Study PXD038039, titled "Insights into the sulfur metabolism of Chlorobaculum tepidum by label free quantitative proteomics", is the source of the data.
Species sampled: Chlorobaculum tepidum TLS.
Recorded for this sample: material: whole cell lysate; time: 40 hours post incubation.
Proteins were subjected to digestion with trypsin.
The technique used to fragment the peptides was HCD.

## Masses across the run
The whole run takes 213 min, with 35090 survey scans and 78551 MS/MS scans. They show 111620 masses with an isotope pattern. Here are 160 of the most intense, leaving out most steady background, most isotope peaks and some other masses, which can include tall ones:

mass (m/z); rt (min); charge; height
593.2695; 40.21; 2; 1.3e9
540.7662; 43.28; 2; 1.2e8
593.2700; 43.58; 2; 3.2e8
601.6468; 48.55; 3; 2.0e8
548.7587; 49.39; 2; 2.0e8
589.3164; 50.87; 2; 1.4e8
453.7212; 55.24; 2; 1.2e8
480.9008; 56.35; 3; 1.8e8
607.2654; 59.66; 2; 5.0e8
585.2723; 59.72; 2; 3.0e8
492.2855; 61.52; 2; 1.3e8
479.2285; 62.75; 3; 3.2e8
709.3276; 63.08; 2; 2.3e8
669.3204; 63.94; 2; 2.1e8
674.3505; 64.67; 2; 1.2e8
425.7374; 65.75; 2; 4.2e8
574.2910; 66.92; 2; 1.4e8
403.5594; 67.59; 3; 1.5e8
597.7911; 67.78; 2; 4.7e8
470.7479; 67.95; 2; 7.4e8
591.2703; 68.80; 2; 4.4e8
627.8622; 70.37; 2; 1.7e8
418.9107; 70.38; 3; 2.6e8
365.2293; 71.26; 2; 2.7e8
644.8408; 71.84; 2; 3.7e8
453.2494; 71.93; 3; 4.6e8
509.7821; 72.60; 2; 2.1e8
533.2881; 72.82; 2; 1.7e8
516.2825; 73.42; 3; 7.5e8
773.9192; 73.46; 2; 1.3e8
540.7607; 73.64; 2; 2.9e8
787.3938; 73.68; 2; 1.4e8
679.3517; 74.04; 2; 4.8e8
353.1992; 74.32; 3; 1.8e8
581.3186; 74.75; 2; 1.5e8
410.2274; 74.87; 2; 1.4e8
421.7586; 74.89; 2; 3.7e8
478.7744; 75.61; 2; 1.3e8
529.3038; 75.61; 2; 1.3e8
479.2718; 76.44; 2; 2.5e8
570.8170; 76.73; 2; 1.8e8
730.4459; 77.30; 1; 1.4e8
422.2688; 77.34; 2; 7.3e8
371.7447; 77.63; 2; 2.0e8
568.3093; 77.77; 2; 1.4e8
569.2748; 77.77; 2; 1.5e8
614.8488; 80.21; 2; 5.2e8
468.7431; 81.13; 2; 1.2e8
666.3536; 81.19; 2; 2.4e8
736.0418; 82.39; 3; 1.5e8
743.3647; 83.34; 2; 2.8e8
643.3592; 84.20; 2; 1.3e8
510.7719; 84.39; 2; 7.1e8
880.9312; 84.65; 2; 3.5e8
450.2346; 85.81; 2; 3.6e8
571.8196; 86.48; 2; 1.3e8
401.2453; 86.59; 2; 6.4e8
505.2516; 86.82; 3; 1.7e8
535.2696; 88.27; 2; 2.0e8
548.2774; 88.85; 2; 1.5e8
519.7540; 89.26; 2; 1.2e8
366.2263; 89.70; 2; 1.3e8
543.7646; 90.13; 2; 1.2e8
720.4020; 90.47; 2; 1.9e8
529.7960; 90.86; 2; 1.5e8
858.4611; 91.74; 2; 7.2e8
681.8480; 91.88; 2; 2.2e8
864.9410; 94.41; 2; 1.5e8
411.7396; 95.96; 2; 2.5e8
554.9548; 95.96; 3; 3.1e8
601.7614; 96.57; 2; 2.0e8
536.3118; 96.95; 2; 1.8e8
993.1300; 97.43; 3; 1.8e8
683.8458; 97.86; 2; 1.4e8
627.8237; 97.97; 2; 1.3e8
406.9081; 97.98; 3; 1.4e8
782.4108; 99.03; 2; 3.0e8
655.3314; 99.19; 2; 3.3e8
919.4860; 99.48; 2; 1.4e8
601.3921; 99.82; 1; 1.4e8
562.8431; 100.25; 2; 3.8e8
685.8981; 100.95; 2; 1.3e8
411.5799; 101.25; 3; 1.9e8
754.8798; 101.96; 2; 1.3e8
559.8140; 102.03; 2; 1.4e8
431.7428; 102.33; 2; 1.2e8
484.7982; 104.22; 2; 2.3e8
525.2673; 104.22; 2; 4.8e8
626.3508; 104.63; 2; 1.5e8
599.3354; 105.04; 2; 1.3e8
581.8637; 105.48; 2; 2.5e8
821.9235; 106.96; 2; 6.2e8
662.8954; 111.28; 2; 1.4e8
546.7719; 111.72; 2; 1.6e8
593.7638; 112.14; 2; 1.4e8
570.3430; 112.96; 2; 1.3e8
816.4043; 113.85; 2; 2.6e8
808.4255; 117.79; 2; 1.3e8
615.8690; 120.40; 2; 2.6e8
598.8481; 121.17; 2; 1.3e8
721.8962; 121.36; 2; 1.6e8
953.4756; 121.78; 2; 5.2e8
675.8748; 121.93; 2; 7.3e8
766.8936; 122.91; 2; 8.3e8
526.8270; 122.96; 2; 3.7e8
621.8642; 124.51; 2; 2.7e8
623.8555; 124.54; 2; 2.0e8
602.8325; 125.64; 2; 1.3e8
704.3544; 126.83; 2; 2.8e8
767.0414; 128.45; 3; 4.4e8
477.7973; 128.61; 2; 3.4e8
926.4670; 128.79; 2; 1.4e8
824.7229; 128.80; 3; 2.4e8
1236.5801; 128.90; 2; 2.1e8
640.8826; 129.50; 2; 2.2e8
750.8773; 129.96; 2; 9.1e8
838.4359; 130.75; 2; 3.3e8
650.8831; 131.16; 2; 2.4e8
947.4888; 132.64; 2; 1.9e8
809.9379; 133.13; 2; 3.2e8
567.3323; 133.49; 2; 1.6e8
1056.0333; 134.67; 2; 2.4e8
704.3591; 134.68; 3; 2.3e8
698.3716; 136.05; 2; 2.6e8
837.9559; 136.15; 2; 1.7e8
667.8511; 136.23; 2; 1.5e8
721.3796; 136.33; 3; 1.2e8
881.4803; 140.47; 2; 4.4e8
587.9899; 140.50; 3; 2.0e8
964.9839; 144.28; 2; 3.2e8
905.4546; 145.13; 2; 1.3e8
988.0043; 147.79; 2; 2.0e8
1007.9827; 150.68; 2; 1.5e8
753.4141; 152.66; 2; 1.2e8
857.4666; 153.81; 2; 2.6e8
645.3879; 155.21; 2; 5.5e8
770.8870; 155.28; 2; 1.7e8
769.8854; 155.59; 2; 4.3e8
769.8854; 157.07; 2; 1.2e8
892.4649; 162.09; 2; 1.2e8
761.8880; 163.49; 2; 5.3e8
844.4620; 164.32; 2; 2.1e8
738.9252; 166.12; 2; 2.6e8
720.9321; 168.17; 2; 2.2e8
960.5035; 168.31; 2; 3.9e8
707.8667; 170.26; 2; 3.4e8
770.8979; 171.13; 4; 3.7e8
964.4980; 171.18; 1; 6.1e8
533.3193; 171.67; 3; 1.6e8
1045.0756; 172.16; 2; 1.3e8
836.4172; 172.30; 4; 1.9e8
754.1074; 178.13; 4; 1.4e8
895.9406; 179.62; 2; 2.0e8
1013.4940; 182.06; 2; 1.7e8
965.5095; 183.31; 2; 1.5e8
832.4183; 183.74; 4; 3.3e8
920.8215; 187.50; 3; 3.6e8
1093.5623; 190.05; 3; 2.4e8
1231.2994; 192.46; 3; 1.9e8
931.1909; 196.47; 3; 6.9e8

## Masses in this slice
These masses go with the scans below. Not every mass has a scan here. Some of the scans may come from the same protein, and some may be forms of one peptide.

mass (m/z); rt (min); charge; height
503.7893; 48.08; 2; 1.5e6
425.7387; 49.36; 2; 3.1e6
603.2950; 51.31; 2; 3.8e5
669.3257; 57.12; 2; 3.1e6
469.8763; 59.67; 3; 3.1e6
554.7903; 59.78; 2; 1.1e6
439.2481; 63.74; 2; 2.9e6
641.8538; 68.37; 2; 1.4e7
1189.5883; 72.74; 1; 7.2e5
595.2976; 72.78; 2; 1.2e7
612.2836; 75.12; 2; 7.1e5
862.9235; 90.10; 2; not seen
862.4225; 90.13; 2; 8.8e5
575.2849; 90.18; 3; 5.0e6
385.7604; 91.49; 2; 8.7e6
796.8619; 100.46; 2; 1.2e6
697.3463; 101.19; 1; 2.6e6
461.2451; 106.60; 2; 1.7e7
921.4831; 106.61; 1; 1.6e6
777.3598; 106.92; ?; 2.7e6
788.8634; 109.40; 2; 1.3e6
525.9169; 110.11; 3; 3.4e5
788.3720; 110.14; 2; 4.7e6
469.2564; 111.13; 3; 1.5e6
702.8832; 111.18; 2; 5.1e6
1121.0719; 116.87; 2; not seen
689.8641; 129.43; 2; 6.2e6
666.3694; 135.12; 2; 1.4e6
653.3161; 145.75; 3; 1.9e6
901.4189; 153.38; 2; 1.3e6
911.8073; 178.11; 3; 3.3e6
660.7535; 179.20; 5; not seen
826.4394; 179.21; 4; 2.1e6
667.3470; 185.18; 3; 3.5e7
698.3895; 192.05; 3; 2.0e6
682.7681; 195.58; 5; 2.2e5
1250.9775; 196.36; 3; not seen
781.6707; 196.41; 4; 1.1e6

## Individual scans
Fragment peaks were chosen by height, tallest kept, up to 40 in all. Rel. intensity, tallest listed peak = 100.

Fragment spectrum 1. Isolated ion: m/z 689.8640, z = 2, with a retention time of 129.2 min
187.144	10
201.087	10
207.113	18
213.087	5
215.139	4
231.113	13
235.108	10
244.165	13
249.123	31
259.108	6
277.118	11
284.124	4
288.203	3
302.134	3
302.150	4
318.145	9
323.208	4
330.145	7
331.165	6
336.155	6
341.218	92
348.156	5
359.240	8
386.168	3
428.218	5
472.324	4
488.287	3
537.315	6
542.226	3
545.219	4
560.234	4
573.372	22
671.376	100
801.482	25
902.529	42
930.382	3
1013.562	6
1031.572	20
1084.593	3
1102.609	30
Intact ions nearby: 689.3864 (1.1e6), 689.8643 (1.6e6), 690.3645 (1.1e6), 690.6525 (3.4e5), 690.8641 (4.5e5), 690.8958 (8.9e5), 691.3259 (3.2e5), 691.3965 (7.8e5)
Explained peaks: y2+ = 288.203; y3+ = 359.240; y4+ = 472.324; y5+ = 573.372; y7+ = 801.482; y8+ = 902.529; y9+ = 1031.572; y10+ = 1102.609; b2+ = 277.118; b3+ = 348.156; y6-NH3+ = 671.376; y9-H2O+ = 1013.562; y10-H2O+ = 1084.593; b2-H2O+ = 259.108; b3-H2O+ = 330.145; b5-H2O+ = 560.234; a2+ = 249.123; internal TL-CO = 187.144; internal AE = 201.087; internal TL = 215.139; internal AET-H2O = 284.124; internal AET = 302.134
Sequences that fit:
1) EFAETLDTIAIR: 99%
Source protein: Malonyl CoA-acyl carrier protein transacylase (fabD, Q8KAP1)

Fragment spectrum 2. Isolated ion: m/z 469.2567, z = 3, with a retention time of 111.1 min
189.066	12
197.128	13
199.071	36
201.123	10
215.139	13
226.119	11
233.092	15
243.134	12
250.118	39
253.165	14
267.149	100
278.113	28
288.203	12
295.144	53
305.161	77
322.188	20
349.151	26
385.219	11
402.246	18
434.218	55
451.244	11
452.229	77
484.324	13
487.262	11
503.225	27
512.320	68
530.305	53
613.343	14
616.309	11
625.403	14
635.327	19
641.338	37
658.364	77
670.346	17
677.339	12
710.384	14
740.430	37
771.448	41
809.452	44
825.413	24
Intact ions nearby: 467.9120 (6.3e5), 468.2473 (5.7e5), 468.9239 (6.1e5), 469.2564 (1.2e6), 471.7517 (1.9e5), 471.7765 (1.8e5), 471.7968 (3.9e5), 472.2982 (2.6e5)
Explained peaks: y2+ = 288.203; y3+ = 402.246; y4+ = 530.305; y5+ = 658.364; y6+ = 771.448; b2+ = 278.113; b3+ = 349.151; y3-NH3+ = 385.219; y5-NH3+ = 641.338; b5-H2O+ = 503.225; b6-H2O+ = 616.309; a2+ = 250.118
Sequences that fit:
1) NYAATIIQQNLR as its M+1 isotope: 99%
Source protein: Peptide ABC transporter, periplasmic peptide-binding protein, putative (CT1420, Q8KCJ8)

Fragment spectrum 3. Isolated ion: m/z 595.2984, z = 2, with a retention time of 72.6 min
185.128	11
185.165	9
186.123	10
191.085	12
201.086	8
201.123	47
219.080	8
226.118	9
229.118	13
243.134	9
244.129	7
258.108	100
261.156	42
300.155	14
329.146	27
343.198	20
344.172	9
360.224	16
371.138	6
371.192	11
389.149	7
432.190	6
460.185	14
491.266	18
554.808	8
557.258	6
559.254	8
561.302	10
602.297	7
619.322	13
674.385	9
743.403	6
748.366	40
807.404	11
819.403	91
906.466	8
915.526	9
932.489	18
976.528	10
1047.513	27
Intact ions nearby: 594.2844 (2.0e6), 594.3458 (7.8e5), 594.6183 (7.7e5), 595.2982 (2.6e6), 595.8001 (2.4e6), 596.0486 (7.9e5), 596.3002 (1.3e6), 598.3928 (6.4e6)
Explained peaks: y2+ = 261.156; y3+ = 360.224; y4+ = 491.266; y5+ = 619.322; y6+ = 748.366; y7+ = 819.403; y8+ = 932.489; y9+ = 1047.513; b3+ = 258.108; b4+ = 371.192; y2-NH3+ = 244.129; y3-NH3+ = 343.198; y5-NH3+ = 602.297; internal IA = 185.128; internal AE = 201.086; internal DI-CO = 201.123; internal DI = 229.118; internal ADI = 300.155; internal AEQ = 329.146; internal EQM-H2O = 371.138; internal EQM = 389.149; internal AEQM = 460.185
Sequences that fit:
1) AADIAEQMVNK: 99%
Source protein: Magnesium protoporphyrin IX methyltransferase (bchM, Q8KB38)

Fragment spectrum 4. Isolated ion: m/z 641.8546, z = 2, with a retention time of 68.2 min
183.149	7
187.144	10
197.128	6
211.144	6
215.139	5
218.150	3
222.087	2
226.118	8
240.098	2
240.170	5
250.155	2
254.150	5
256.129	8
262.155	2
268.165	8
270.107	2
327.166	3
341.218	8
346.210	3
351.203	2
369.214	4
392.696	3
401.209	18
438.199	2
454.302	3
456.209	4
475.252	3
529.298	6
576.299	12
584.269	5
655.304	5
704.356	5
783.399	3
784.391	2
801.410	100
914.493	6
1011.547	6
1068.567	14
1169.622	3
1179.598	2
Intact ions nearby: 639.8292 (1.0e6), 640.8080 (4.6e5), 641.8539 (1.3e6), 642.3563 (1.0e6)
Explained peaks: y2+ = 218.150; y3+ = 346.210; y4+ = 475.252; y5+ = 576.299; y6+ = 704.356; y7+ = 801.410; y7++ = 401.209; y8+ = 914.493; y9+ = 1011.547; y10+ = 1068.567; y11+ = 1169.622; b2+ = 215.139; b4+ = 369.214; y7-H2O+ = 783.399; y7-NH3++ = 392.696; b2-H2O+ = 197.128; b3-H2O+ = 254.150; b4-H2O+ = 351.203; a2+ = 187.144; a4+ = 341.218; internal PL-CO = 183.149; internal PL = 211.144; internal PQ = 226.118; internal TGP = 256.129; internal GPL = 268.165; internal PQT = 327.166; internal PQTE = 456.209; internal PQTEQ = 584.269; internal PQTEQA = 655.304
Sequences that fit:
1) LTGPLPQTEQAK: 99%
Source protein: Peptide ABC transporter, periplasmic peptide-binding protein, putative (CT1420, Q8KCJ8)

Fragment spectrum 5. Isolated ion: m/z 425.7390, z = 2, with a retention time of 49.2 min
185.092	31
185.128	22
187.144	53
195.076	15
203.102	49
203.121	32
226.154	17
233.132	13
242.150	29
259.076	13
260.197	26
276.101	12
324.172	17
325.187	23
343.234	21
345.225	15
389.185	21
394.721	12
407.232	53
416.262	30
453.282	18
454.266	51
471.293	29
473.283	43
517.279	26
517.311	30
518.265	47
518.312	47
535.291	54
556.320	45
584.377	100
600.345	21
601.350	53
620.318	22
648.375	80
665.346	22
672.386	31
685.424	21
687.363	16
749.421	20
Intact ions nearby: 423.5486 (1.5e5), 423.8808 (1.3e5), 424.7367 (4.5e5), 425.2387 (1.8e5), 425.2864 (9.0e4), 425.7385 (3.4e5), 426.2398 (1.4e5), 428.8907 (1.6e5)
Explained peaks: y2+ = 260.197; y3+ = 407.232; y4+ = 535.291; y5+ = 648.375; y6+ = 749.421; b2+ = 203.102; y3-CH4SO+ = 343.234; y4-CH4SO+ = 471.293; y4-H2O+ = 517.279; y4-NH3+ = 518.265; y5-CH4SO+ = 584.377; y6-CH4SO+ = 685.424; b2-H2O+ = 185.092; internal IQM(ox) = 389.185
Sequences that fit:
1) TTIQM(ox)IK: 99%
Source protein: Magnesium protoporphyrin IX methyltransferase (bchM, Q8KB38)

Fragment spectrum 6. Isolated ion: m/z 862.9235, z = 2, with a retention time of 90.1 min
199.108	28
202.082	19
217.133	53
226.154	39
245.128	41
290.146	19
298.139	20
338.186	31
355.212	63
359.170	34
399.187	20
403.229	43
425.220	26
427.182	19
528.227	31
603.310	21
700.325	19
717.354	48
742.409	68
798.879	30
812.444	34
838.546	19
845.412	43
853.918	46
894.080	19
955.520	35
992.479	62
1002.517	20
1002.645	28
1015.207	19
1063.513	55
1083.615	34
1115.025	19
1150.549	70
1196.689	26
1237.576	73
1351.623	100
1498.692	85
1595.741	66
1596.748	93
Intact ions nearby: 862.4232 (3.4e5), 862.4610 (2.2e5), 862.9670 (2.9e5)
Explained peaks: y2+ = 290.146; y3+ = 403.229; y5+ = 603.310; y6+ = 717.354; y7+ = 845.412; y8+ = 992.479; y9+ = 1063.513; y10+ = 1150.549; y11+ = 1237.576; y12+ = 1351.623; y13+ = 1498.692; y14+ = 1595.741; b2+ = 226.154; y6-NH3+ = 700.325; b3-H2O+ = 355.212; p-NH3++ = 853.918; internal NS = 202.082; internal PF-CO = 217.133; internal PF = 245.128; internal PFN = 359.170; y14+ M+1 = 1596.748
Sequences that fit:
1) KPFNSSAFQNAELDR as its M+1 isotope: 99%
Source protein: Peptide ABC transporter, periplasmic peptide-binding protein, putative (CT1420, Q8KCJ8)

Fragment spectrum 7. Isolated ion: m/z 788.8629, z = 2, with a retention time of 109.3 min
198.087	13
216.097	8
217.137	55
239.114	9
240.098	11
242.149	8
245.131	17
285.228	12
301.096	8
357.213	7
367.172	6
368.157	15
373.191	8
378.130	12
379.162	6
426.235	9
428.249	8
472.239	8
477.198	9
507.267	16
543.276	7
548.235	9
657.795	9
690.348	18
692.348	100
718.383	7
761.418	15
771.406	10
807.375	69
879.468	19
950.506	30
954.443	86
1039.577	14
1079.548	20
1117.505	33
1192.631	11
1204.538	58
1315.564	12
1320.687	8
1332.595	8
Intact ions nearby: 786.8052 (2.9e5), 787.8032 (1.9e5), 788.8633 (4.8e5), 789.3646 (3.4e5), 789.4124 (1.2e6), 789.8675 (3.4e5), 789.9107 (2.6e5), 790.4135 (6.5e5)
Explained peaks: y4+ = 507.267; y6+ = 692.348; y7+ = 807.375; y8+ = 954.443; y9+ = 1117.505; y10+ = 1204.538; y11+ = 1332.595; b2+ = 245.131; b3+ = 373.191; y11-NH3+ = 1315.564; y11-H2O++ = 657.795; a2+ = 217.137; internal QS-H2O = 198.087; internal QS = 216.097; internal LQ = 242.149; internal QSY = 379.162
Sequences that fit:
1) MLQSYFN(deam)GQGFQR: 99%
Source protein: Magnesium protoporphyrin IX methyltransferase (bchM, Q8KB38)

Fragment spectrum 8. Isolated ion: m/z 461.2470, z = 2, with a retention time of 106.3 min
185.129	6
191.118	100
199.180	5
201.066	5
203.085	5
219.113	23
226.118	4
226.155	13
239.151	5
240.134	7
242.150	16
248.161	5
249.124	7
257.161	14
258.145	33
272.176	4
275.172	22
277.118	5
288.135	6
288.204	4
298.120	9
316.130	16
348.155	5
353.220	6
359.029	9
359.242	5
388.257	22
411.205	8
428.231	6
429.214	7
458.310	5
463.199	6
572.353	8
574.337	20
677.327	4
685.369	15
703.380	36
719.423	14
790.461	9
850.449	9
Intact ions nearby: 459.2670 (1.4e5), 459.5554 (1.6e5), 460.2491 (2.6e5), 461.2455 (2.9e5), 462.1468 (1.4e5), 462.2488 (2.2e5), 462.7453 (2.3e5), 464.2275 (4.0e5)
Explained peaks: y2+ = 275.172; y3+ = 388.257; y4+ = 574.337; y5+ = 703.380; y6+ = 850.449; b2+ = 219.113; b3+ = 348.155; y2-H2O+ = 257.161; y2-NH3+ = 258.145; y5-H2O+ = 685.369; a2+ = 191.118; internal LQ = 242.150; internal FE-CO = 249.124; internal FE = 277.118; internal EW-CO = 288.135; internal EW-H2O = 298.120; internal EW = 316.130; internal EWL-H2O = 411.205; internal WLQ = 428.231; internal EWL = 429.214; internal FEW = 463.199
Sequences that fit:
1) AFEWLQK: 99%
Source protein: Magnesium protoporphyrin IX methyltransferase (bchM, Q8KB38)

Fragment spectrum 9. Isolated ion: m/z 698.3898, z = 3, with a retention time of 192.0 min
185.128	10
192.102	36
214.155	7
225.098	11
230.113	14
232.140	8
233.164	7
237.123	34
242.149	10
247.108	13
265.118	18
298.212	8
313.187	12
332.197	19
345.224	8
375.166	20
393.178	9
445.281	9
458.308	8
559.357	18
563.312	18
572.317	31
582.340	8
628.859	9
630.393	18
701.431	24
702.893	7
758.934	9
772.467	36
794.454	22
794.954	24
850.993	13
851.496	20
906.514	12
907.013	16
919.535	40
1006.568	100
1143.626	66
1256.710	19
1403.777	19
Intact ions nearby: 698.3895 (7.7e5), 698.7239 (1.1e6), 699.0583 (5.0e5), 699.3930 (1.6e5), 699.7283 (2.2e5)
Explained peaks: y2+ = 232.140; y3+ = 345.224; y4+ = 458.308; y5+ = 559.357; y6+ = 630.393; y7+ = 701.431; y8+ = 772.467; y9+ = 919.535; y10+ = 1006.568; y11+ = 1143.626; y11++ = 572.317; y12+ = 1256.710; y12++ = 628.859; y13+ = 1403.777; y14++ = 758.934; y15++ = 794.454; y16++ = 850.993; b2+ = 265.118; b3+ = 393.178; y11-H2O++ = 563.312; y17-NH3++ = 906.514; b2-H2O+ = 247.108; b3-H2O+ = 375.166; a2+ = 237.123; internal LA = 185.128; internal QL-CO = 214.155; internal HS = 225.098; internal TQ = 230.113; internal QL = 242.149; internal LAI = 298.212; internal QLA = 313.187; internal AIF = 332.197; internal LAIF = 445.281; y15++ M+1 = 794.954; y16++ M+1 = 851.496; y17-NH3++ M+1 = 907.013
Sequences that fit:
1) YTQLAIFLHSFAAATLLGR: 99%
Source protein: Malonyl CoA-acyl carrier protein transacylase (fabD, Q8KAP1)

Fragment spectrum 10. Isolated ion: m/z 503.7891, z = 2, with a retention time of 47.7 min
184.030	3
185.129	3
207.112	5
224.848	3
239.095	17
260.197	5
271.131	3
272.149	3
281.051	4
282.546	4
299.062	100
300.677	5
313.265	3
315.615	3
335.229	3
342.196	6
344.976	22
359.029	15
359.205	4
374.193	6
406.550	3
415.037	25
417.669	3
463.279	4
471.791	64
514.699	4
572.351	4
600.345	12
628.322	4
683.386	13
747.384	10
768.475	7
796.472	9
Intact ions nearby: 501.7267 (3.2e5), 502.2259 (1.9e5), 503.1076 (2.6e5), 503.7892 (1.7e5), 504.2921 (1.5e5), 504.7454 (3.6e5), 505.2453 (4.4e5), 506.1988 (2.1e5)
Explained peaks: y2+ = 260.197; b3+ = 359.205; b5+ = 600.345; b5++ = 300.677; b6+ = 747.384; b6++ = 374.193; b6-CH4SO+ = 683.386; b7-CH4SO+ = 796.472; a5+ = 572.351; p-CH4SO++ = 471.791
Sequences that fit:
1) RTTIQM(ox)IK: 90%
Source protein: Magnesium protoporphyrin IX methyltransferase (bchM, Q8KB38)

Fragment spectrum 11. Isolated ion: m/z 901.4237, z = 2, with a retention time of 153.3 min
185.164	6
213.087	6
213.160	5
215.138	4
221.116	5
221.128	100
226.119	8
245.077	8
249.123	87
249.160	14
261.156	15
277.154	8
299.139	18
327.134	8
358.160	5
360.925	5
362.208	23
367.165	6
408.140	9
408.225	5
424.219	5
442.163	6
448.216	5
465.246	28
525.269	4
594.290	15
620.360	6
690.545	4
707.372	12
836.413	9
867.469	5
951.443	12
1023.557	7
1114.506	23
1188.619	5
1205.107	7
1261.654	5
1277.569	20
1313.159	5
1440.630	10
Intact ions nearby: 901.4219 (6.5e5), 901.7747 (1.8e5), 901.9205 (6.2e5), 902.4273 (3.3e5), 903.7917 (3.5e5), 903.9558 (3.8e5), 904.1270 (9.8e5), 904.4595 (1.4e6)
Explained peaks: y2+ = 261.156; y3+ = 408.225; y4+ = 465.246; y5+ = 594.290; y6+ = 707.372; y7+ = 836.413; y8+ = 951.443; y9+ = 1114.506; y10+ = 1277.569; y11+ = 1440.630; b2+ = 249.123; b3+ = 362.208; b4+ = 525.269; y4-NH3+ = 448.216; a2+ = 221.128; internal DE = 245.077; internal LY-CO = 249.160; internal LY = 277.154; internal YY-CO = 299.139; internal YY = 327.134; internal DEL = 358.160; internal YDE = 408.140; internal YYD = 442.163
Sequences that fit:
1) TFLYYYDELEGFNK: 99%
Source protein: Peptide ABC transporter, periplasmic peptide-binding protein, putative (CT1420, Q8KCJ8)

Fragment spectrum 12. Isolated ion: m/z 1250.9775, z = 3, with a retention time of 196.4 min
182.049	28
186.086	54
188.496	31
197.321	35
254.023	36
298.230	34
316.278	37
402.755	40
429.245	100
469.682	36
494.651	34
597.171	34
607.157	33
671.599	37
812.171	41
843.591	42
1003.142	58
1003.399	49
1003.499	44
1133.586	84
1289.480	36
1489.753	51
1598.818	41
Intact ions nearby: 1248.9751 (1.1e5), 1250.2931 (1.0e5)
Explained peaks: y4+ = 429.245; y10+ = 1133.586; y14+ = 1489.753; b2+ = 186.086
Sequences that fit:
1) ANLISQLTSSVLWSQSVQAM(ox)VDAGITEFVEVGPQK as its M+2 isotope: 45%
2) ANLISQLTSSVLW(ox)SQSVQAMVDAGITEFVEVGPQK as its M+2 isotope: 10%
3) something else: 45%
Localization is not certain.
Source protein: Malonyl CoA-acyl carrier protein transacylase (fabD, Q8KAP1), if the peptide is right

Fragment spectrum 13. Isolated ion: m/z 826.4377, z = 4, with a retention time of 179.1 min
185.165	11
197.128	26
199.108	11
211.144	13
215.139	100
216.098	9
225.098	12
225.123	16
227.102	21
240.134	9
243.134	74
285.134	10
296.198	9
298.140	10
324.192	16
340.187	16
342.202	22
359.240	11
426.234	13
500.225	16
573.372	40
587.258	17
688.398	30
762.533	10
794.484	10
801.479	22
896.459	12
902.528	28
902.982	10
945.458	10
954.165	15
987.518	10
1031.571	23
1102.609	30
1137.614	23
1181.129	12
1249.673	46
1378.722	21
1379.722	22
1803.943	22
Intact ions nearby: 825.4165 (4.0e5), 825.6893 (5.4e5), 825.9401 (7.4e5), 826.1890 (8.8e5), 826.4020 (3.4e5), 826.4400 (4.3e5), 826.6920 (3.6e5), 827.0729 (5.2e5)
Explained peaks: y3+ = 359.240; y5+ = 573.372; y6+ = 688.398; y7+ = 801.479; y8+ = 902.528; y9+ = 1031.571; y10+ = 1102.609; y11+ = 1249.673; y12+ = 1378.722; y16+ = 1803.943; b2+ = 243.134; b3+ = 342.202; b2-H2O+ = 225.123; b3-H2O+ = 324.192; a2+ = 215.139; internal PL = 211.144; internal SGA = 216.098; internal HS = 225.098; internal FH = 285.134; internal PAE = 298.140; internal KPAE = 426.234; y12+ M+1 = 1379.722
Sequences that fit:
1) ELVVSGAFHSPLMKPAEKEFAETLDTIAIR as its M+3 isotope: 90%
Source protein: Malonyl CoA-acyl carrier protein transacylase (fabD, Q8KAP1)

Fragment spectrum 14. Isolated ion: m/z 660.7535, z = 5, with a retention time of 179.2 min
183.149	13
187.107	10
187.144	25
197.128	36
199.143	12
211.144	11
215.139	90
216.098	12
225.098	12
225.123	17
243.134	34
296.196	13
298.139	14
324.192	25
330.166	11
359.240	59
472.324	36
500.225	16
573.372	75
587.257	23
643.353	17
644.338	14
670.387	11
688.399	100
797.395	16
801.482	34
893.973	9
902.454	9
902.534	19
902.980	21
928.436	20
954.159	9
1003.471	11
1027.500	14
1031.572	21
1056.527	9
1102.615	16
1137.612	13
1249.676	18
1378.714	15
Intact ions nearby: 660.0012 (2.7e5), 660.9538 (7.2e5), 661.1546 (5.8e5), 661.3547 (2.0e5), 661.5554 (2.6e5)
Relative to scan 1, the neutral mass is about 1921.02 Da heavier. The peaks in common include that scan's y3+, y4+, y5+, y7+, y8+, y9+ and y10+.
Explained peaks: y3+ = 359.240; y4+ = 472.324; y5+ = 573.372; y6+ = 688.399; y7+ = 801.482; y8+ = 902.534; y9+ = 1031.572; y10+ = 1102.615; y11+ = 1249.676; y12+ = 1378.714; b2+ = 243.134; y6-H2O+ = 670.387; y16-NH3++ = 893.973; b2-H2O+ = 225.123; b3-H2O+ = 324.192; a2+ = 215.139; internal PL-CO = 183.149; internal VS = 187.107; internal VV = 199.143; internal PL = 211.144; internal SGA = 216.098; internal HS = 225.098; internal PAE = 298.139; internal TLD = 330.166
Sequences that fit:
1) ELVVSGAFHSPLMKPAEKEFAETLDTIAIR: 90%
Source protein: Malonyl CoA-acyl carrier protein transacylase (fabD, Q8KAP1)

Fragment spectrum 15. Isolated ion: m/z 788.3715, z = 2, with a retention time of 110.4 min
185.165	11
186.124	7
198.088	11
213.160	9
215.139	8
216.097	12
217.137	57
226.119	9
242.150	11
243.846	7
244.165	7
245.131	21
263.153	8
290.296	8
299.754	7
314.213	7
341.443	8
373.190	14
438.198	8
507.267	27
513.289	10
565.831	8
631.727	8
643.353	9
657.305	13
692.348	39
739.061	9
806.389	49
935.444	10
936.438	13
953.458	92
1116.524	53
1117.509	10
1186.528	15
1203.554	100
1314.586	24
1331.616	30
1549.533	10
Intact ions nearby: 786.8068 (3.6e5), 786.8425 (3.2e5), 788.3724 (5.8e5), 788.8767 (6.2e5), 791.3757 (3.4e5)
Relative to scan 7, this peptide measures about 0.98 Da lighter. Recurring here: that scan's b2+, b3+, y4+ and y6+. Moved by the same mass: that scan's y7+ to 806.389, y8+ to 953.458, y9+ to 1116.524, y10+ to 1203.554, y11+ to 1331.616.
Explained peaks: y4+ = 507.267; y6+ = 692.348; y7+ = 806.389; y8+ = 953.458; y9+ = 1116.524; y10+ = 1203.554; y11+ = 1331.616; b2+ = 245.131; b3+ = 373.190; y8-NH3+ = 936.438; y10-NH3+ = 1186.528; y11-NH3+ = 1314.586; y11-H2O++ = 657.305; a2+ = 217.137; internal QS-H2O = 198.088; internal QS = 216.097; internal LQ = 242.150
Sequences that fit:
1) MLQSYFNGQGFQR: 99%
Source protein: Magnesium protoporphyrin IX methyltransferase (bchM, Q8KB38)

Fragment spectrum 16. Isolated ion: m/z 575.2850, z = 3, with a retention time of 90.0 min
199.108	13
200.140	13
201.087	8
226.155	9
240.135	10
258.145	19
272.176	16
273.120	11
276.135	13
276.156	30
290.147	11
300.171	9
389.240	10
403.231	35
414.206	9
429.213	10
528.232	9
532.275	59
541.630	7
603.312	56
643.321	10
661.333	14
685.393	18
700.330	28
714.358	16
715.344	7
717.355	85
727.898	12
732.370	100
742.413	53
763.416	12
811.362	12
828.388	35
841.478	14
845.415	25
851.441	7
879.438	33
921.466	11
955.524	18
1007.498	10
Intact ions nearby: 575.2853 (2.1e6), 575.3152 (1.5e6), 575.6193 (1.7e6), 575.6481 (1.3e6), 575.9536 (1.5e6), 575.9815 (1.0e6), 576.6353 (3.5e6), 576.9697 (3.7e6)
Explained peaks: y2+ = 290.147; y3+ = 403.231; y4+ = 532.275; y5+ = 603.312; y6+ = 717.355; y7+ = 845.415; b2+ = 226.155; b6+ = 661.333; b7+ = 732.370; b8+ = 879.438; b9+ = 1007.498; y2-NH3+ = 273.120; y6-NH3+ = 700.330; y7-NH3+ = 828.388; y7-H2O++ = 414.206; b6-H2O+ = 643.321; b7-H2O+ = 714.358; b7-NH3+ = 715.344; a8+ = 851.441; internal AE = 201.087; internal FQ = 276.135
Sequences that fit:
1) KPFNSSAFQNAELDR: 99%
Source protein: Peptide ABC transporter, periplasmic peptide-binding protein, putative (CT1420, Q8KCJ8)

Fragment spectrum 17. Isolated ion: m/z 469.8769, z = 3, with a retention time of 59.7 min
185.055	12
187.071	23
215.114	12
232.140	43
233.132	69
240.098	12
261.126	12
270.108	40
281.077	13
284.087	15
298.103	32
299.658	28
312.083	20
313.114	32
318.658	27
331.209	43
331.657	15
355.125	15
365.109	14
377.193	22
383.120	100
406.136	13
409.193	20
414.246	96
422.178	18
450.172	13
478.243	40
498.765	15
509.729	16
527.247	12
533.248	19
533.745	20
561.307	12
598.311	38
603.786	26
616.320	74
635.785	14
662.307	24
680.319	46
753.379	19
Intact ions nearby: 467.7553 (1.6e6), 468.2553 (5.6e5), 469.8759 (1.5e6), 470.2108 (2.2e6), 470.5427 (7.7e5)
Explained peaks: none
Sequences that fit:
1) M(ox)SSPSFNVEEHK: 50%
2) something else: 50%
Source protein: Magnesium protoporphyrin IX methyltransferase (bchM, Q8KB38), if the peptide is right

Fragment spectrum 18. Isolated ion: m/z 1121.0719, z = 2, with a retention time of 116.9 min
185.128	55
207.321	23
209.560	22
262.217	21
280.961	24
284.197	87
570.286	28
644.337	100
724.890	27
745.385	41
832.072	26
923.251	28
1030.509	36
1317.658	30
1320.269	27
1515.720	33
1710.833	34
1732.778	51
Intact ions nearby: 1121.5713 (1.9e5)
Explained peaks: y6+ = 644.337; y7+ = 745.385; y10+ = 1030.509; b2+ = 185.128; b3+ = 284.197
Sequences that fit:
1) ALVLITDGENNAGEVTPETAAR: 90%
Source protein: VWFA domain-containing protein (CT2278, Q8KA90)

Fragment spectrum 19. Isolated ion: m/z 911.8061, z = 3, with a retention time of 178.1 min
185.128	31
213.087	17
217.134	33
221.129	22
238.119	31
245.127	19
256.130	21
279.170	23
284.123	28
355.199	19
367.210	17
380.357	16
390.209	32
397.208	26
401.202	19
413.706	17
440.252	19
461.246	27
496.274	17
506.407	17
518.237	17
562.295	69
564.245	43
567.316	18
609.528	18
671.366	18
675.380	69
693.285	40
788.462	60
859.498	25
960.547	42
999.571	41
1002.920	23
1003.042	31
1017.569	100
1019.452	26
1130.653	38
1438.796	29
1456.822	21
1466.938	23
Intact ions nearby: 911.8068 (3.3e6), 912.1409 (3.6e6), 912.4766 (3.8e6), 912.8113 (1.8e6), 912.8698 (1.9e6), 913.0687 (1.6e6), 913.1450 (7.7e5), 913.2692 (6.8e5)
Explained peaks: y3+ = 390.209; y4+ = 461.246; y5+ = 562.295; y6+ = 675.380; y7+ = 788.462; y8+ = 859.498; y9+ = 960.547; y10+ = 1017.569; y11+ = 1130.653; y15+ = 1456.822; b2+ = 185.128; y15-H2O+ = 1438.796; b4-H2O+ = 397.208; b5-H2O+ = 496.274; b6-H2O+ = 567.316; internal PGT-H2O = 238.119; internal PGT = 256.130; internal EPG = 284.123; internal AETV = 401.202; internal PGTAI = 440.252; internal PGFFD = 564.245; internal PGFFDE = 693.285
Sequences that fit:
1) LAETVAPGFFDEPGTAIGTAILTATNR: 90%
Source protein: VWFA domain-containing protein (CT2278, Q8KA90)

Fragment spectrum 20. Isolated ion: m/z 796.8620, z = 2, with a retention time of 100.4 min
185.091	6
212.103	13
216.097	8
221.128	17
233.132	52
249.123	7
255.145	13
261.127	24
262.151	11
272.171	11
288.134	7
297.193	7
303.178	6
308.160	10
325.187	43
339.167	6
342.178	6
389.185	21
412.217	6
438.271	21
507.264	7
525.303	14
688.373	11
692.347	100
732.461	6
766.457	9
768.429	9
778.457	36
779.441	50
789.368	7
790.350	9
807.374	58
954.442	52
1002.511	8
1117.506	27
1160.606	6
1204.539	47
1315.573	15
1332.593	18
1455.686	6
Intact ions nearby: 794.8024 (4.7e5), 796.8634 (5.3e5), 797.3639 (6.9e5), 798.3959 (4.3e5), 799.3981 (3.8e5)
Relative to scan 7, the neutral mass is about 16.00 Da heavier. Shared peaks include that scan's y4+, y6+, y7+, y8+, y9+, y10+ and y11+. Moved by the same mass: scan 7's b2+ to 261.127, b3+ to 389.185.
Explained peaks: y2+ = 303.178; y4+ = 507.264; y6+ = 692.347; y7+ = 807.374; y8+ = 954.442; y9+ = 1117.506; y10+ = 1204.539; y11+ = 1332.593; b2+ = 261.127; b3+ = 389.185; y7-NH3+ = 790.350; y11-NH3+ = 1315.573; b3-CH4SO+ = 325.187; b4-CH4SO+ = 412.217; a2+ = 233.132; internal QS = 216.097
Sequences that fit:
1) M(ox)LQSYFN(deam)GQGFQR: 99%
Source protein: Magnesium protoporphyrin IX methyltransferase (bchM, Q8KB38)

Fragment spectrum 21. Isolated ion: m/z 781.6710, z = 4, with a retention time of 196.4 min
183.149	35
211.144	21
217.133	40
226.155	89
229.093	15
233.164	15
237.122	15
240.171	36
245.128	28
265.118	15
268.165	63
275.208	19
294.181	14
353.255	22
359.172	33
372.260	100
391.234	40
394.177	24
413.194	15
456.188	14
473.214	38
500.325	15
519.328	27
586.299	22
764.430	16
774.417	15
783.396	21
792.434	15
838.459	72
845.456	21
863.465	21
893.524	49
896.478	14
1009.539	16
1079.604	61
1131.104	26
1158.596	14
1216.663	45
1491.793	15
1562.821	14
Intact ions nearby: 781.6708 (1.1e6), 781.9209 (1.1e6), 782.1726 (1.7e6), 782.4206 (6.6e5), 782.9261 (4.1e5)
Explained peaks: y2+ = 275.208; y3+ = 372.260; y4+ = 519.328; y8+ = 893.524; y9+ = 1079.604; y10+ = 1216.663; y12+ = 1491.793; y13+ = 1562.821; y14++ = 838.459; y19++ = 1131.104; b3+ = 268.165; b7+ = 792.434; b8+ = 863.465; b7-H2O+ = 774.417; b8-H2O+ = 845.456; a3+ = 240.171; a7+ = 764.430; internal PI-CO = 183.149; internal PI = 211.144; internal PF-CO = 217.133; internal PK = 226.155; internal NN = 229.093; internal TY-CO = 237.122; internal PF = 245.128; internal TY = 265.118; internal PFN = 359.172; internal FQH = 413.194; internal PFNN = 473.214; internal PFNNI = 586.299
Sequences that fit:
1) GPIIFTYAPFNNILAFQHWIGGFFPKK: 90%
Source protein: Magnesium protoporphyrin IX methyltransferase (bchM, Q8KB38)

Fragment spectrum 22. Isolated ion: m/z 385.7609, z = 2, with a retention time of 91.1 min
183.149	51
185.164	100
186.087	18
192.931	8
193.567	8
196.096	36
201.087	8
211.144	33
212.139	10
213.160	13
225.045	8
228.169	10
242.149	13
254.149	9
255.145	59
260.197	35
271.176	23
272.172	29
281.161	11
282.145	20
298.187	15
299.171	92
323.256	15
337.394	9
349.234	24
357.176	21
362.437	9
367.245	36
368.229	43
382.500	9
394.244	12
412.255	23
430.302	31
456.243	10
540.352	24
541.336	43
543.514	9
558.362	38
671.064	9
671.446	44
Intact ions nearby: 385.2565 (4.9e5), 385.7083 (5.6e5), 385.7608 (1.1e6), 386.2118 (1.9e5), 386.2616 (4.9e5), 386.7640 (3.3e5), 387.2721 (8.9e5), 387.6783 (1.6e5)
Explained peaks: y2+ = 260.197; y4+ = 430.302; y5+ = 558.362; y6+ = 671.446; b2+ = 213.160; y5-NH3+ = 541.336; a2+ = 185.164; internal LQG = 299.171; internal LQGL = 412.255
Sequences that fit:
1) VLQGLIK: 99%
Source protein: Malonyl CoA-acyl carrier protein transacylase (fabD, Q8KAP1)

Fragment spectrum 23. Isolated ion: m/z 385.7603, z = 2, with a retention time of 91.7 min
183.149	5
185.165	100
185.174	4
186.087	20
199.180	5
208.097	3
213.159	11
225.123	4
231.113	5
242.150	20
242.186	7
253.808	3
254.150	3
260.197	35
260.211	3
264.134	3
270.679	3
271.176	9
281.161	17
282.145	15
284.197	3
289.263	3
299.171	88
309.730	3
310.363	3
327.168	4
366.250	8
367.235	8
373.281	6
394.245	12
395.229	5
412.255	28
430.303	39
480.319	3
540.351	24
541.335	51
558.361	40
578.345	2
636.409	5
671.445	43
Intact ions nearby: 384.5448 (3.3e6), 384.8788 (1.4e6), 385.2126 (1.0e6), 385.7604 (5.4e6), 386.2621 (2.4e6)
The same precursor as scan 22. Recurring here: that scan's b2+, y2+, y4+, y5+ and y6+.
Explained peaks: y2+ = 260.197; y3+ = 373.281; y4+ = 430.303; y5+ = 558.361; y6+ = 671.445; b2+ = 213.159; y2-H2O+ = 242.186; y5-NH3+ = 541.335; a2+ = 185.165; internal QG = 186.087; internal LQ = 242.150; internal GLI = 284.197; internal LQG = 299.171; internal LQGL = 412.255
Sequences that fit:
1) VLQGLIK: 99%
Source protein: Malonyl CoA-acyl carrier protein transacylase (fabD, Q8KAP1)

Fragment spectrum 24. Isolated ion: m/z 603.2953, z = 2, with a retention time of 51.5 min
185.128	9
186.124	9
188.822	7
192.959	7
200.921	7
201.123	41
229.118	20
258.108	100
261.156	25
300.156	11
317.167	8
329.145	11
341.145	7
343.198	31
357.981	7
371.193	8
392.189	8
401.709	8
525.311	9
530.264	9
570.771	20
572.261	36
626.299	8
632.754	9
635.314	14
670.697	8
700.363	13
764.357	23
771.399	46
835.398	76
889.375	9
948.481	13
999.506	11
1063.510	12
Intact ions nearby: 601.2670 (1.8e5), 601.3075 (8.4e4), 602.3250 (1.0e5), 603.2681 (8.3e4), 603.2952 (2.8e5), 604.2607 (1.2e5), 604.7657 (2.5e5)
Against scan 3, this peptide measures about 15.99 Da heavier. Shared peaks include that scan's b3+, b4+ and y2+. Shifted by that mass: that scan's y5+ to 635.314, y6+ to 764.357, y7+ to 835.398, y8+ to 948.481, y9+ to 1063.510.
Explained peaks: y2+ = 261.156; y5+ = 635.314; y6+ = 764.357; y7+ = 835.398; y8+ = 948.481; y9+ = 1063.510; b3+ = 258.108; b4+ = 371.193; y3-NH3+ = 343.198; y6-CH4SO+ = 700.363; y7-CH4SO+ = 771.399; y9-CH4SO+ = 999.506; internal IA = 185.128; internal DI-CO = 201.123; internal DI = 229.118; internal ADI = 300.156; internal AEQ = 329.145
Sequences that fit:
1) AADIAEQM(ox)VNK: 99%
Source protein: Magnesium protoporphyrin IX methyltransferase (bchM, Q8KB38)

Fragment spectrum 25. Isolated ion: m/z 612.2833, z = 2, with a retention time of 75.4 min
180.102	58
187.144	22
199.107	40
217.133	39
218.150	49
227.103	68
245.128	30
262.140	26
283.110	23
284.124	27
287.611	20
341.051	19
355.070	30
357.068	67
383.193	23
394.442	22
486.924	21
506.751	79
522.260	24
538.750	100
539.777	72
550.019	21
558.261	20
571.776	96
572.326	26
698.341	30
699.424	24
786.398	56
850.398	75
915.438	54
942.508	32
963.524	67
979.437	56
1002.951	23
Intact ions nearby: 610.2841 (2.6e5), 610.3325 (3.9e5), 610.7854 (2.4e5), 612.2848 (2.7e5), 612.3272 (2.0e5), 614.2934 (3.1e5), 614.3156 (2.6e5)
Explained peaks: y2+ = 262.140; y4+ = 522.260; y7+ = 850.398; y8+ = 979.437; y9++ = 538.750; b2+ = 245.128; y7-CH4SO+ = 786.398; y8-CH4SO+ = 915.438; y9-CH4SO++ = 506.751; a2+ = 217.133
Sequences that fit:
1) FPEAQELM(ox)DK: 99%
Source protein: Malonyl CoA-acyl carrier protein transacylase (fabD, Q8KAP1)

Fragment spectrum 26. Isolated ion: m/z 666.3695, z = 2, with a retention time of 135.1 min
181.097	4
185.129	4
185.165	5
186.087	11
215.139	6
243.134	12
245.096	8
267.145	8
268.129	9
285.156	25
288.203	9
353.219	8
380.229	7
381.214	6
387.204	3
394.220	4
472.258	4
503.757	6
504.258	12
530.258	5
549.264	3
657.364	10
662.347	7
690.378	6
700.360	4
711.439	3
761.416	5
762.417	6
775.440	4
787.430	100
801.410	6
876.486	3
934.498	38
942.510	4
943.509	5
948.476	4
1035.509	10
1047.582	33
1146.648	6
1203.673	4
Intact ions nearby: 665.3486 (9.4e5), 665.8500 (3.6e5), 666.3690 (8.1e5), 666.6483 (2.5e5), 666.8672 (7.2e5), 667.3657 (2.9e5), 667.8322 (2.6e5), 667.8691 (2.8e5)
Explained peaks: y2+ = 288.203; y6+ = 690.378; y7+ = 787.430; y7++ = 394.220; y8+ = 934.498; y9+ = 1047.582; y10+ = 1146.648; y11+ = 1203.673; b2+ = 186.087; b3+ = 285.156; b3-H2O+ = 267.145; b3-NH3+ = 268.129; b4-H2O+ = 380.229; b4-NH3+ = 381.214; p-H2O++ = 657.364; internal EL-CO = 215.139; internal EL = 243.134
Sequences that fit:
1) QGVLFPSVSELR: 99%
Source protein: VWFA domain-containing protein (CT2278, Q8KA90)
Likely interfering peptide: ALLSFTGIPEER, 2+, precursor 666.86. Ions: b2+ = 185.129; y4+ = 530.258; y6+ = 700.360; y7+ = 801.410; y8+ = 948.476; y9+ = 1035.509

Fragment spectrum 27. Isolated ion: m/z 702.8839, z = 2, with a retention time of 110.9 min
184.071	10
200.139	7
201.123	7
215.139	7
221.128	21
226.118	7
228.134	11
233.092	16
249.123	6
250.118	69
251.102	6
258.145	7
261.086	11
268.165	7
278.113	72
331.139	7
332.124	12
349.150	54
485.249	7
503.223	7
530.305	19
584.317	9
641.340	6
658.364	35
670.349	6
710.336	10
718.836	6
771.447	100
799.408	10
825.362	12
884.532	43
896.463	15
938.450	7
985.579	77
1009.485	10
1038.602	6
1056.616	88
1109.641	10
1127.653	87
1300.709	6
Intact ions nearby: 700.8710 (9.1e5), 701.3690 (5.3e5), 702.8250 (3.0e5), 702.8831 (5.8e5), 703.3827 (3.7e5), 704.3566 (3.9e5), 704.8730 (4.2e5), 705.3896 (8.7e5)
Explained peaks: y4+ = 530.305; y5+ = 658.364; y6+ = 771.447; y7+ = 884.532; y8+ = 985.579; y9+ = 1056.616; y10+ = 1127.653; b2+ = 278.113; b3+ = 349.150; y5-NH3+ = 641.340; y9-H2O+ = 1038.602; y10-H2O+ = 1109.641; b2-NH3+ = 261.086; b3-H2O+ = 331.139; b3-NH3+ = 332.124; b5-H2O+ = 503.223; a2+ = 250.118; internal NL-CO = 200.139; internal TI = 215.139; internal NL = 228.134
Sequences that fit:
1) NYAATIIQQNLR: 99%
Source protein: Peptide ABC transporter, periplasmic peptide-binding protein, putative (CT1420, Q8KCJ8)
Likely interfering peptide: TFM(ox)ALDGYDVEK, 2+, precursor 702.83. Ions: b2+ = 249.123; y6+ = 710.336; y7+ = 825.362; y8+ = 938.450; y9+ = 1009.485

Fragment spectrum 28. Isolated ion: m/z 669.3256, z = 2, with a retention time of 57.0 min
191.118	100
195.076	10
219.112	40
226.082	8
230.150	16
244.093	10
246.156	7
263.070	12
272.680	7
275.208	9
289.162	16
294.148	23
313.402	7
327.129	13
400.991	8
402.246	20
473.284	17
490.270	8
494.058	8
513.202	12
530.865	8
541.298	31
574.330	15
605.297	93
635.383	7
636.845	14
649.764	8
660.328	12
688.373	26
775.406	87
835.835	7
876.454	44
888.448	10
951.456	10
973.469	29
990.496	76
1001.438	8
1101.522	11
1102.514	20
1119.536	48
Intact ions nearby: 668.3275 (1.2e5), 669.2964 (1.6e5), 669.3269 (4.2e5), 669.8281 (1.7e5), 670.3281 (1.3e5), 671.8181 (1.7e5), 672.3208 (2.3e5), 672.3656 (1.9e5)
Explained peaks: y2+ = 289.162; y3+ = 402.246; y4+ = 473.284; y5+ = 574.330; y6+ = 688.373; y7+ = 775.406; y8+ = 876.454; y9+ = 990.496; y10+ = 1119.536; b2+ = 219.112; y9-NH3+ = 973.469; y10-H2O+ = 1101.522; y10-NH3+ = 1102.514; a2+ = 191.118; internal EN-H2O = 226.082; internal EN = 244.093
Sequences that fit:
1) AFENTSNTALNR: 99%
Source protein: VWFA domain-containing protein (CT2278, Q8KA90)

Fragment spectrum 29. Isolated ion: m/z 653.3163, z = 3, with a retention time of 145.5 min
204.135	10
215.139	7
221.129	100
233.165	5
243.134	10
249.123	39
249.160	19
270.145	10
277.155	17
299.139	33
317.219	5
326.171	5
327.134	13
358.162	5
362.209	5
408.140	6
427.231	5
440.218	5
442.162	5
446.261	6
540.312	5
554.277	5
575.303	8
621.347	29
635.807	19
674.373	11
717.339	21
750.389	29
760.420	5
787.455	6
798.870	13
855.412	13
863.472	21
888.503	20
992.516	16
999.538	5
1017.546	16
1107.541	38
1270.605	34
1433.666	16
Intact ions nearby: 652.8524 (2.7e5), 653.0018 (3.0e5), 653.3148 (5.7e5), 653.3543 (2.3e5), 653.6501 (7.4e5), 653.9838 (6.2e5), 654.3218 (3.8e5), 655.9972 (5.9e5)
Compared with scan 11, the neutral mass is about 156.09 Da heavier. Recurring here: that scan's b2+ and b3+. Shifted by that mass: that scan's y4+ to 621.347 (y5+ here), y5+ to 750.389 (y6+ here), y6+ to 863.472 (y7+ here), y7+ to 992.516 (y8+ here), y8+ to 1107.541 (y9+ here).
Explained peaks: y5+ = 621.347; y6+ = 750.389; y7+ = 863.472; y8+ = 992.516; y9+ = 1107.541; y9++ = 554.277; y10+ = 1270.605; y10++ = 635.807; y11+ = 1433.666; y11++ = 717.339; y12++ = 798.870; y13++ = 855.412; b2+ = 249.123; b3+ = 362.209; a2+ = 221.129; internal EL-CO = 215.139; internal EL = 243.134; internal LY-CO = 249.160; internal LY = 277.155; internal YY-CO = 299.139; internal YY = 327.134; internal DEL = 358.162; internal YDE = 408.140; internal LYY = 440.218; internal YYD = 442.162
Sequences that fit:
1) TFLYYYDELEGFNKR: 99%
Source protein: Peptide ABC transporter, periplasmic peptide-binding protein, putative (CT1420, Q8KCJ8)
Likely interfering peptide: SSIETLVEEIGK, 2+, precursor 652.85. Ions: y2+ = 204.135; y3+ = 317.219; y4+ = 446.261; y5+ = 575.303; y6+ = 674.373; y7+ = 787.455; y8+ = 888.503; y9+ = 1017.546

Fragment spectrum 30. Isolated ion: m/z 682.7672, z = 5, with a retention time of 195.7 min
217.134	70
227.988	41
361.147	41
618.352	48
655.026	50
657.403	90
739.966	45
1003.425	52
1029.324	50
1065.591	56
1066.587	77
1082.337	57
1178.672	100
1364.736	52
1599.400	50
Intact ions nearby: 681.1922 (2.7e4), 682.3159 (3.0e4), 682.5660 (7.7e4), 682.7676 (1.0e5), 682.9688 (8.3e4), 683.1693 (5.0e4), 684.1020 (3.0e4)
Explained peaks: y5+ = 657.403; y9+ = 1065.591; y10+ = 1178.672; y11+ = 1364.736; y9+ M+1 = 1066.587
Sequences that fit:
1) GPIIFTYAPFNNILAFQHWIGGFFPKKER as its M+1 isotope: 55%
2) something else: 45%
Source protein: Magnesium protoporphyrin IX methyltransferase (bchM, Q8KB38), if the peptide is right

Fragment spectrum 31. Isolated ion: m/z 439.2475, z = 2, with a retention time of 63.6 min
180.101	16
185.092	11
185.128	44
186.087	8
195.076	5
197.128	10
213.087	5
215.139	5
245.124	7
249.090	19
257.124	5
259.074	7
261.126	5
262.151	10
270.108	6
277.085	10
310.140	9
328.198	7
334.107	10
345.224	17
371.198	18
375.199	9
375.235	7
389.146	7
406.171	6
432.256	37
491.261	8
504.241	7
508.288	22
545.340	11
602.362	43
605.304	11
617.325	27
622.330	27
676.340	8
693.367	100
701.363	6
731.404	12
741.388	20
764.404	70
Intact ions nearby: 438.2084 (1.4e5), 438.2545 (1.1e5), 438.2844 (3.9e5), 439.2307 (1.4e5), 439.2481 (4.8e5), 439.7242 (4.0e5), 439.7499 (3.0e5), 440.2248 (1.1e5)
Explained peaks: y3+ = 345.224; y4+ = 508.288; y5+ = 622.330; y6+ = 693.367; y7+ = 764.404; b2+ = 185.128; y3-NH3+ = 328.198; y4-NH3+ = 491.261; y5-NH3+ = 605.304; y6-NH3+ = 676.340; internal AN = 186.087; internal AAN = 257.124; internal ANYG = 406.171
Sequences that fit:
1) LAANYGIR: 99%
Source protein: VWFA domain-containing protein (CT2278, Q8KA90)
Likely interfering peptide: M(ox)EGLGISR, 2+, precursor 439.72. Ions: y2+ = 262.151; b2+ = 277.085; b3+ = 334.107; y3+ = 375.235; y4+ = 432.256; y5+ = 545.340; y6+ = 602.362; y7+ = 731.404

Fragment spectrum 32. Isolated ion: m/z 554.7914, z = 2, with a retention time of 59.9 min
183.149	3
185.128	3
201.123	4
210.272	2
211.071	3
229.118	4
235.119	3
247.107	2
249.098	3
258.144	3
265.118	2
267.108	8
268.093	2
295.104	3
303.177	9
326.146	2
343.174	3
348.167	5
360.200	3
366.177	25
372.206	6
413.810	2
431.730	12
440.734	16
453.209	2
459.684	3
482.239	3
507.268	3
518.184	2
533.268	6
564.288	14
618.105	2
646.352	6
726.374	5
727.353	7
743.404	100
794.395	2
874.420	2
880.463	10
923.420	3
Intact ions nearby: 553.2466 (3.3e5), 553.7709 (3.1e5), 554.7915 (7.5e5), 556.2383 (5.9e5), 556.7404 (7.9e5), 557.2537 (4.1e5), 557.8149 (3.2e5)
Explained peaks: none
Sequences that fit: not identified

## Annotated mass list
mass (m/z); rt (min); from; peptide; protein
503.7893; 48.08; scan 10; RTTIQM(ox)IK; bchM
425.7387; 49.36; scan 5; TTIQM(ox)IK; bchM
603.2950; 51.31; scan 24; AADIAEQM(ox)VNK; bchM
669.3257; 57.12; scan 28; AFENTSNTALNR; VWFA domain-containing protein (Q8KA90)
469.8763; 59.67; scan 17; M(ox)SSPSFNVEEHK (uncertain); bchM, if the peptide is right
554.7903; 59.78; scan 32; no label; -
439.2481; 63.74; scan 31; LAANYGIR; VWFA domain-containing protein (Q8KA90)
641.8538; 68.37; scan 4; LTGPLPQTEQAK; Peptide ABC transporter, periplasmic peptide-binding protein, putative (Q8KCJ8)
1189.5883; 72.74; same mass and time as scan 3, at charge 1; AADIAEQMVNK; bchM
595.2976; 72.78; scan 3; AADIAEQMVNK; bchM
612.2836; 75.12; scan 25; FPEAQELM(ox)DK; fabD
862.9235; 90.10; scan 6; KPFNSSAFQNAELDR as its M+1 isotope; Peptide ABC transporter, periplasmic peptide-binding protein, putative (Q8KCJ8)
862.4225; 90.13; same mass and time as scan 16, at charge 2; KPFNSSAFQNAELDR; Peptide ABC transporter, periplasmic peptide-binding protein, putative (Q8KCJ8)
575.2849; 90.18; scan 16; KPFNSSAFQNAELDR; Peptide ABC transporter, periplasmic peptide-binding protein, putative (Q8KCJ8)
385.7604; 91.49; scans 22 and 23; VLQGLIK; fabD
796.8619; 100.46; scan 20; M(ox)LQSYFN(deam)GQGFQR; bchM
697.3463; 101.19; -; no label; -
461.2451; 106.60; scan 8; AFEWLQK; bchM
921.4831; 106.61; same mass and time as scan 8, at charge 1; AFEWLQK; bchM
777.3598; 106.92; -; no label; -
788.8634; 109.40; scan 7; MLQSYFN(deam)GQGFQR; bchM
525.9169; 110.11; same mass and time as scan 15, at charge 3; MLQSYFNGQGFQR; bchM
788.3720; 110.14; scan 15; MLQSYFNGQGFQR; bchM
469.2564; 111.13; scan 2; NYAATIIQQNLR as its M+1 isotope; Peptide ABC transporter, periplasmic peptide-binding protein, putative (Q8KCJ8)
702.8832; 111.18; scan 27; NYAATIIQQNLR; Peptide ABC transporter, periplasmic peptide-binding protein, putative (Q8KCJ8)
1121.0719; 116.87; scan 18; ALVLITDGENNAGEVTPETAAR; VWFA domain-containing protein (Q8KA90)
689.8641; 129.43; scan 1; EFAETLDTIAIR; fabD
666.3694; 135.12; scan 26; QGVLFPSVSELR; VWFA domain-containing protein (Q8KA90)
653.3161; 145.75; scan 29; TFLYYYDELEGFNKR; Peptide ABC transporter, periplasmic peptide-binding protein, putative (Q8KCJ8)
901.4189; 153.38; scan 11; TFLYYYDELEGFNK; Peptide ABC transporter, periplasmic peptide-binding protein, putative (Q8KCJ8)
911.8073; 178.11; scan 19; LAETVAPGFFDEPGTAIGTAILTATNR; VWFA domain-containing protein (Q8KA90)
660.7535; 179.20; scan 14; ELVVSGAFHSPLMKPAEKEFAETLDTIAIR; fabD
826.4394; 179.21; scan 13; ELVVSGAFHSPLMKPAEKEFAETLDTIAIR as its M+3 isotope; fabD
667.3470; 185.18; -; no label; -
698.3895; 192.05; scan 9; YTQLAIFLHSFAAATLLGR; fabD
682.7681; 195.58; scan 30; GPIIFTYAPFNNILAFQHWIGGFFPKKER as its M+1 isotope (uncertain); bchM, if the peptide is right
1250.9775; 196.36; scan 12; ANLISQLTSSVLWSQSVQAM(ox)VDAGITEFVEVGPQK as its M+2 isotope (only a guess); fabD, if the peptide is right
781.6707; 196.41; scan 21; GPIIFTYAPFNNILAFQHWIGGFFPKK; bchM

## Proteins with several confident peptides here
- Scans 1, 9, 13, 14, 22, 23 and 25: 5 peptides of Malonyl CoA-acyl carrier protein transacylase (fabD, Q8KAP1). These scans cover residues 24-33, 59-77, 188-217 and 275-281 of its 305 residues. Scan 12 may belong here too.
- Scans 2, 4, 6, 11, 16, 27 and 29: 5 peptides of Peptide ABC transporter, periplasmic peptide-binding protein, putative (CT1420, Q8KCJ8). These scans cover residues 431-442, 493-507, 512-523 and 539-553 of its 577 residues.
- Scans 3, 5, 7, 8, 10, 15, 20, 21 and 24: 6 peptides of Magnesium protoporphyrin IX methyltransferase (bchM, Q8KB38). These scans cover residues 14-26, 54-60, 92-102, 160-186 and 189-196 of its 232 residues. Scans 17 and 30 may belong here too.
- Scans 18, 19, 26, 28 and 31: 5 peptides of VWFA domain-containing protein (CT2278, Q8KA90). These scans cover residues 41-52, 165-191, 201-230 and 242-253 of its 332 residues.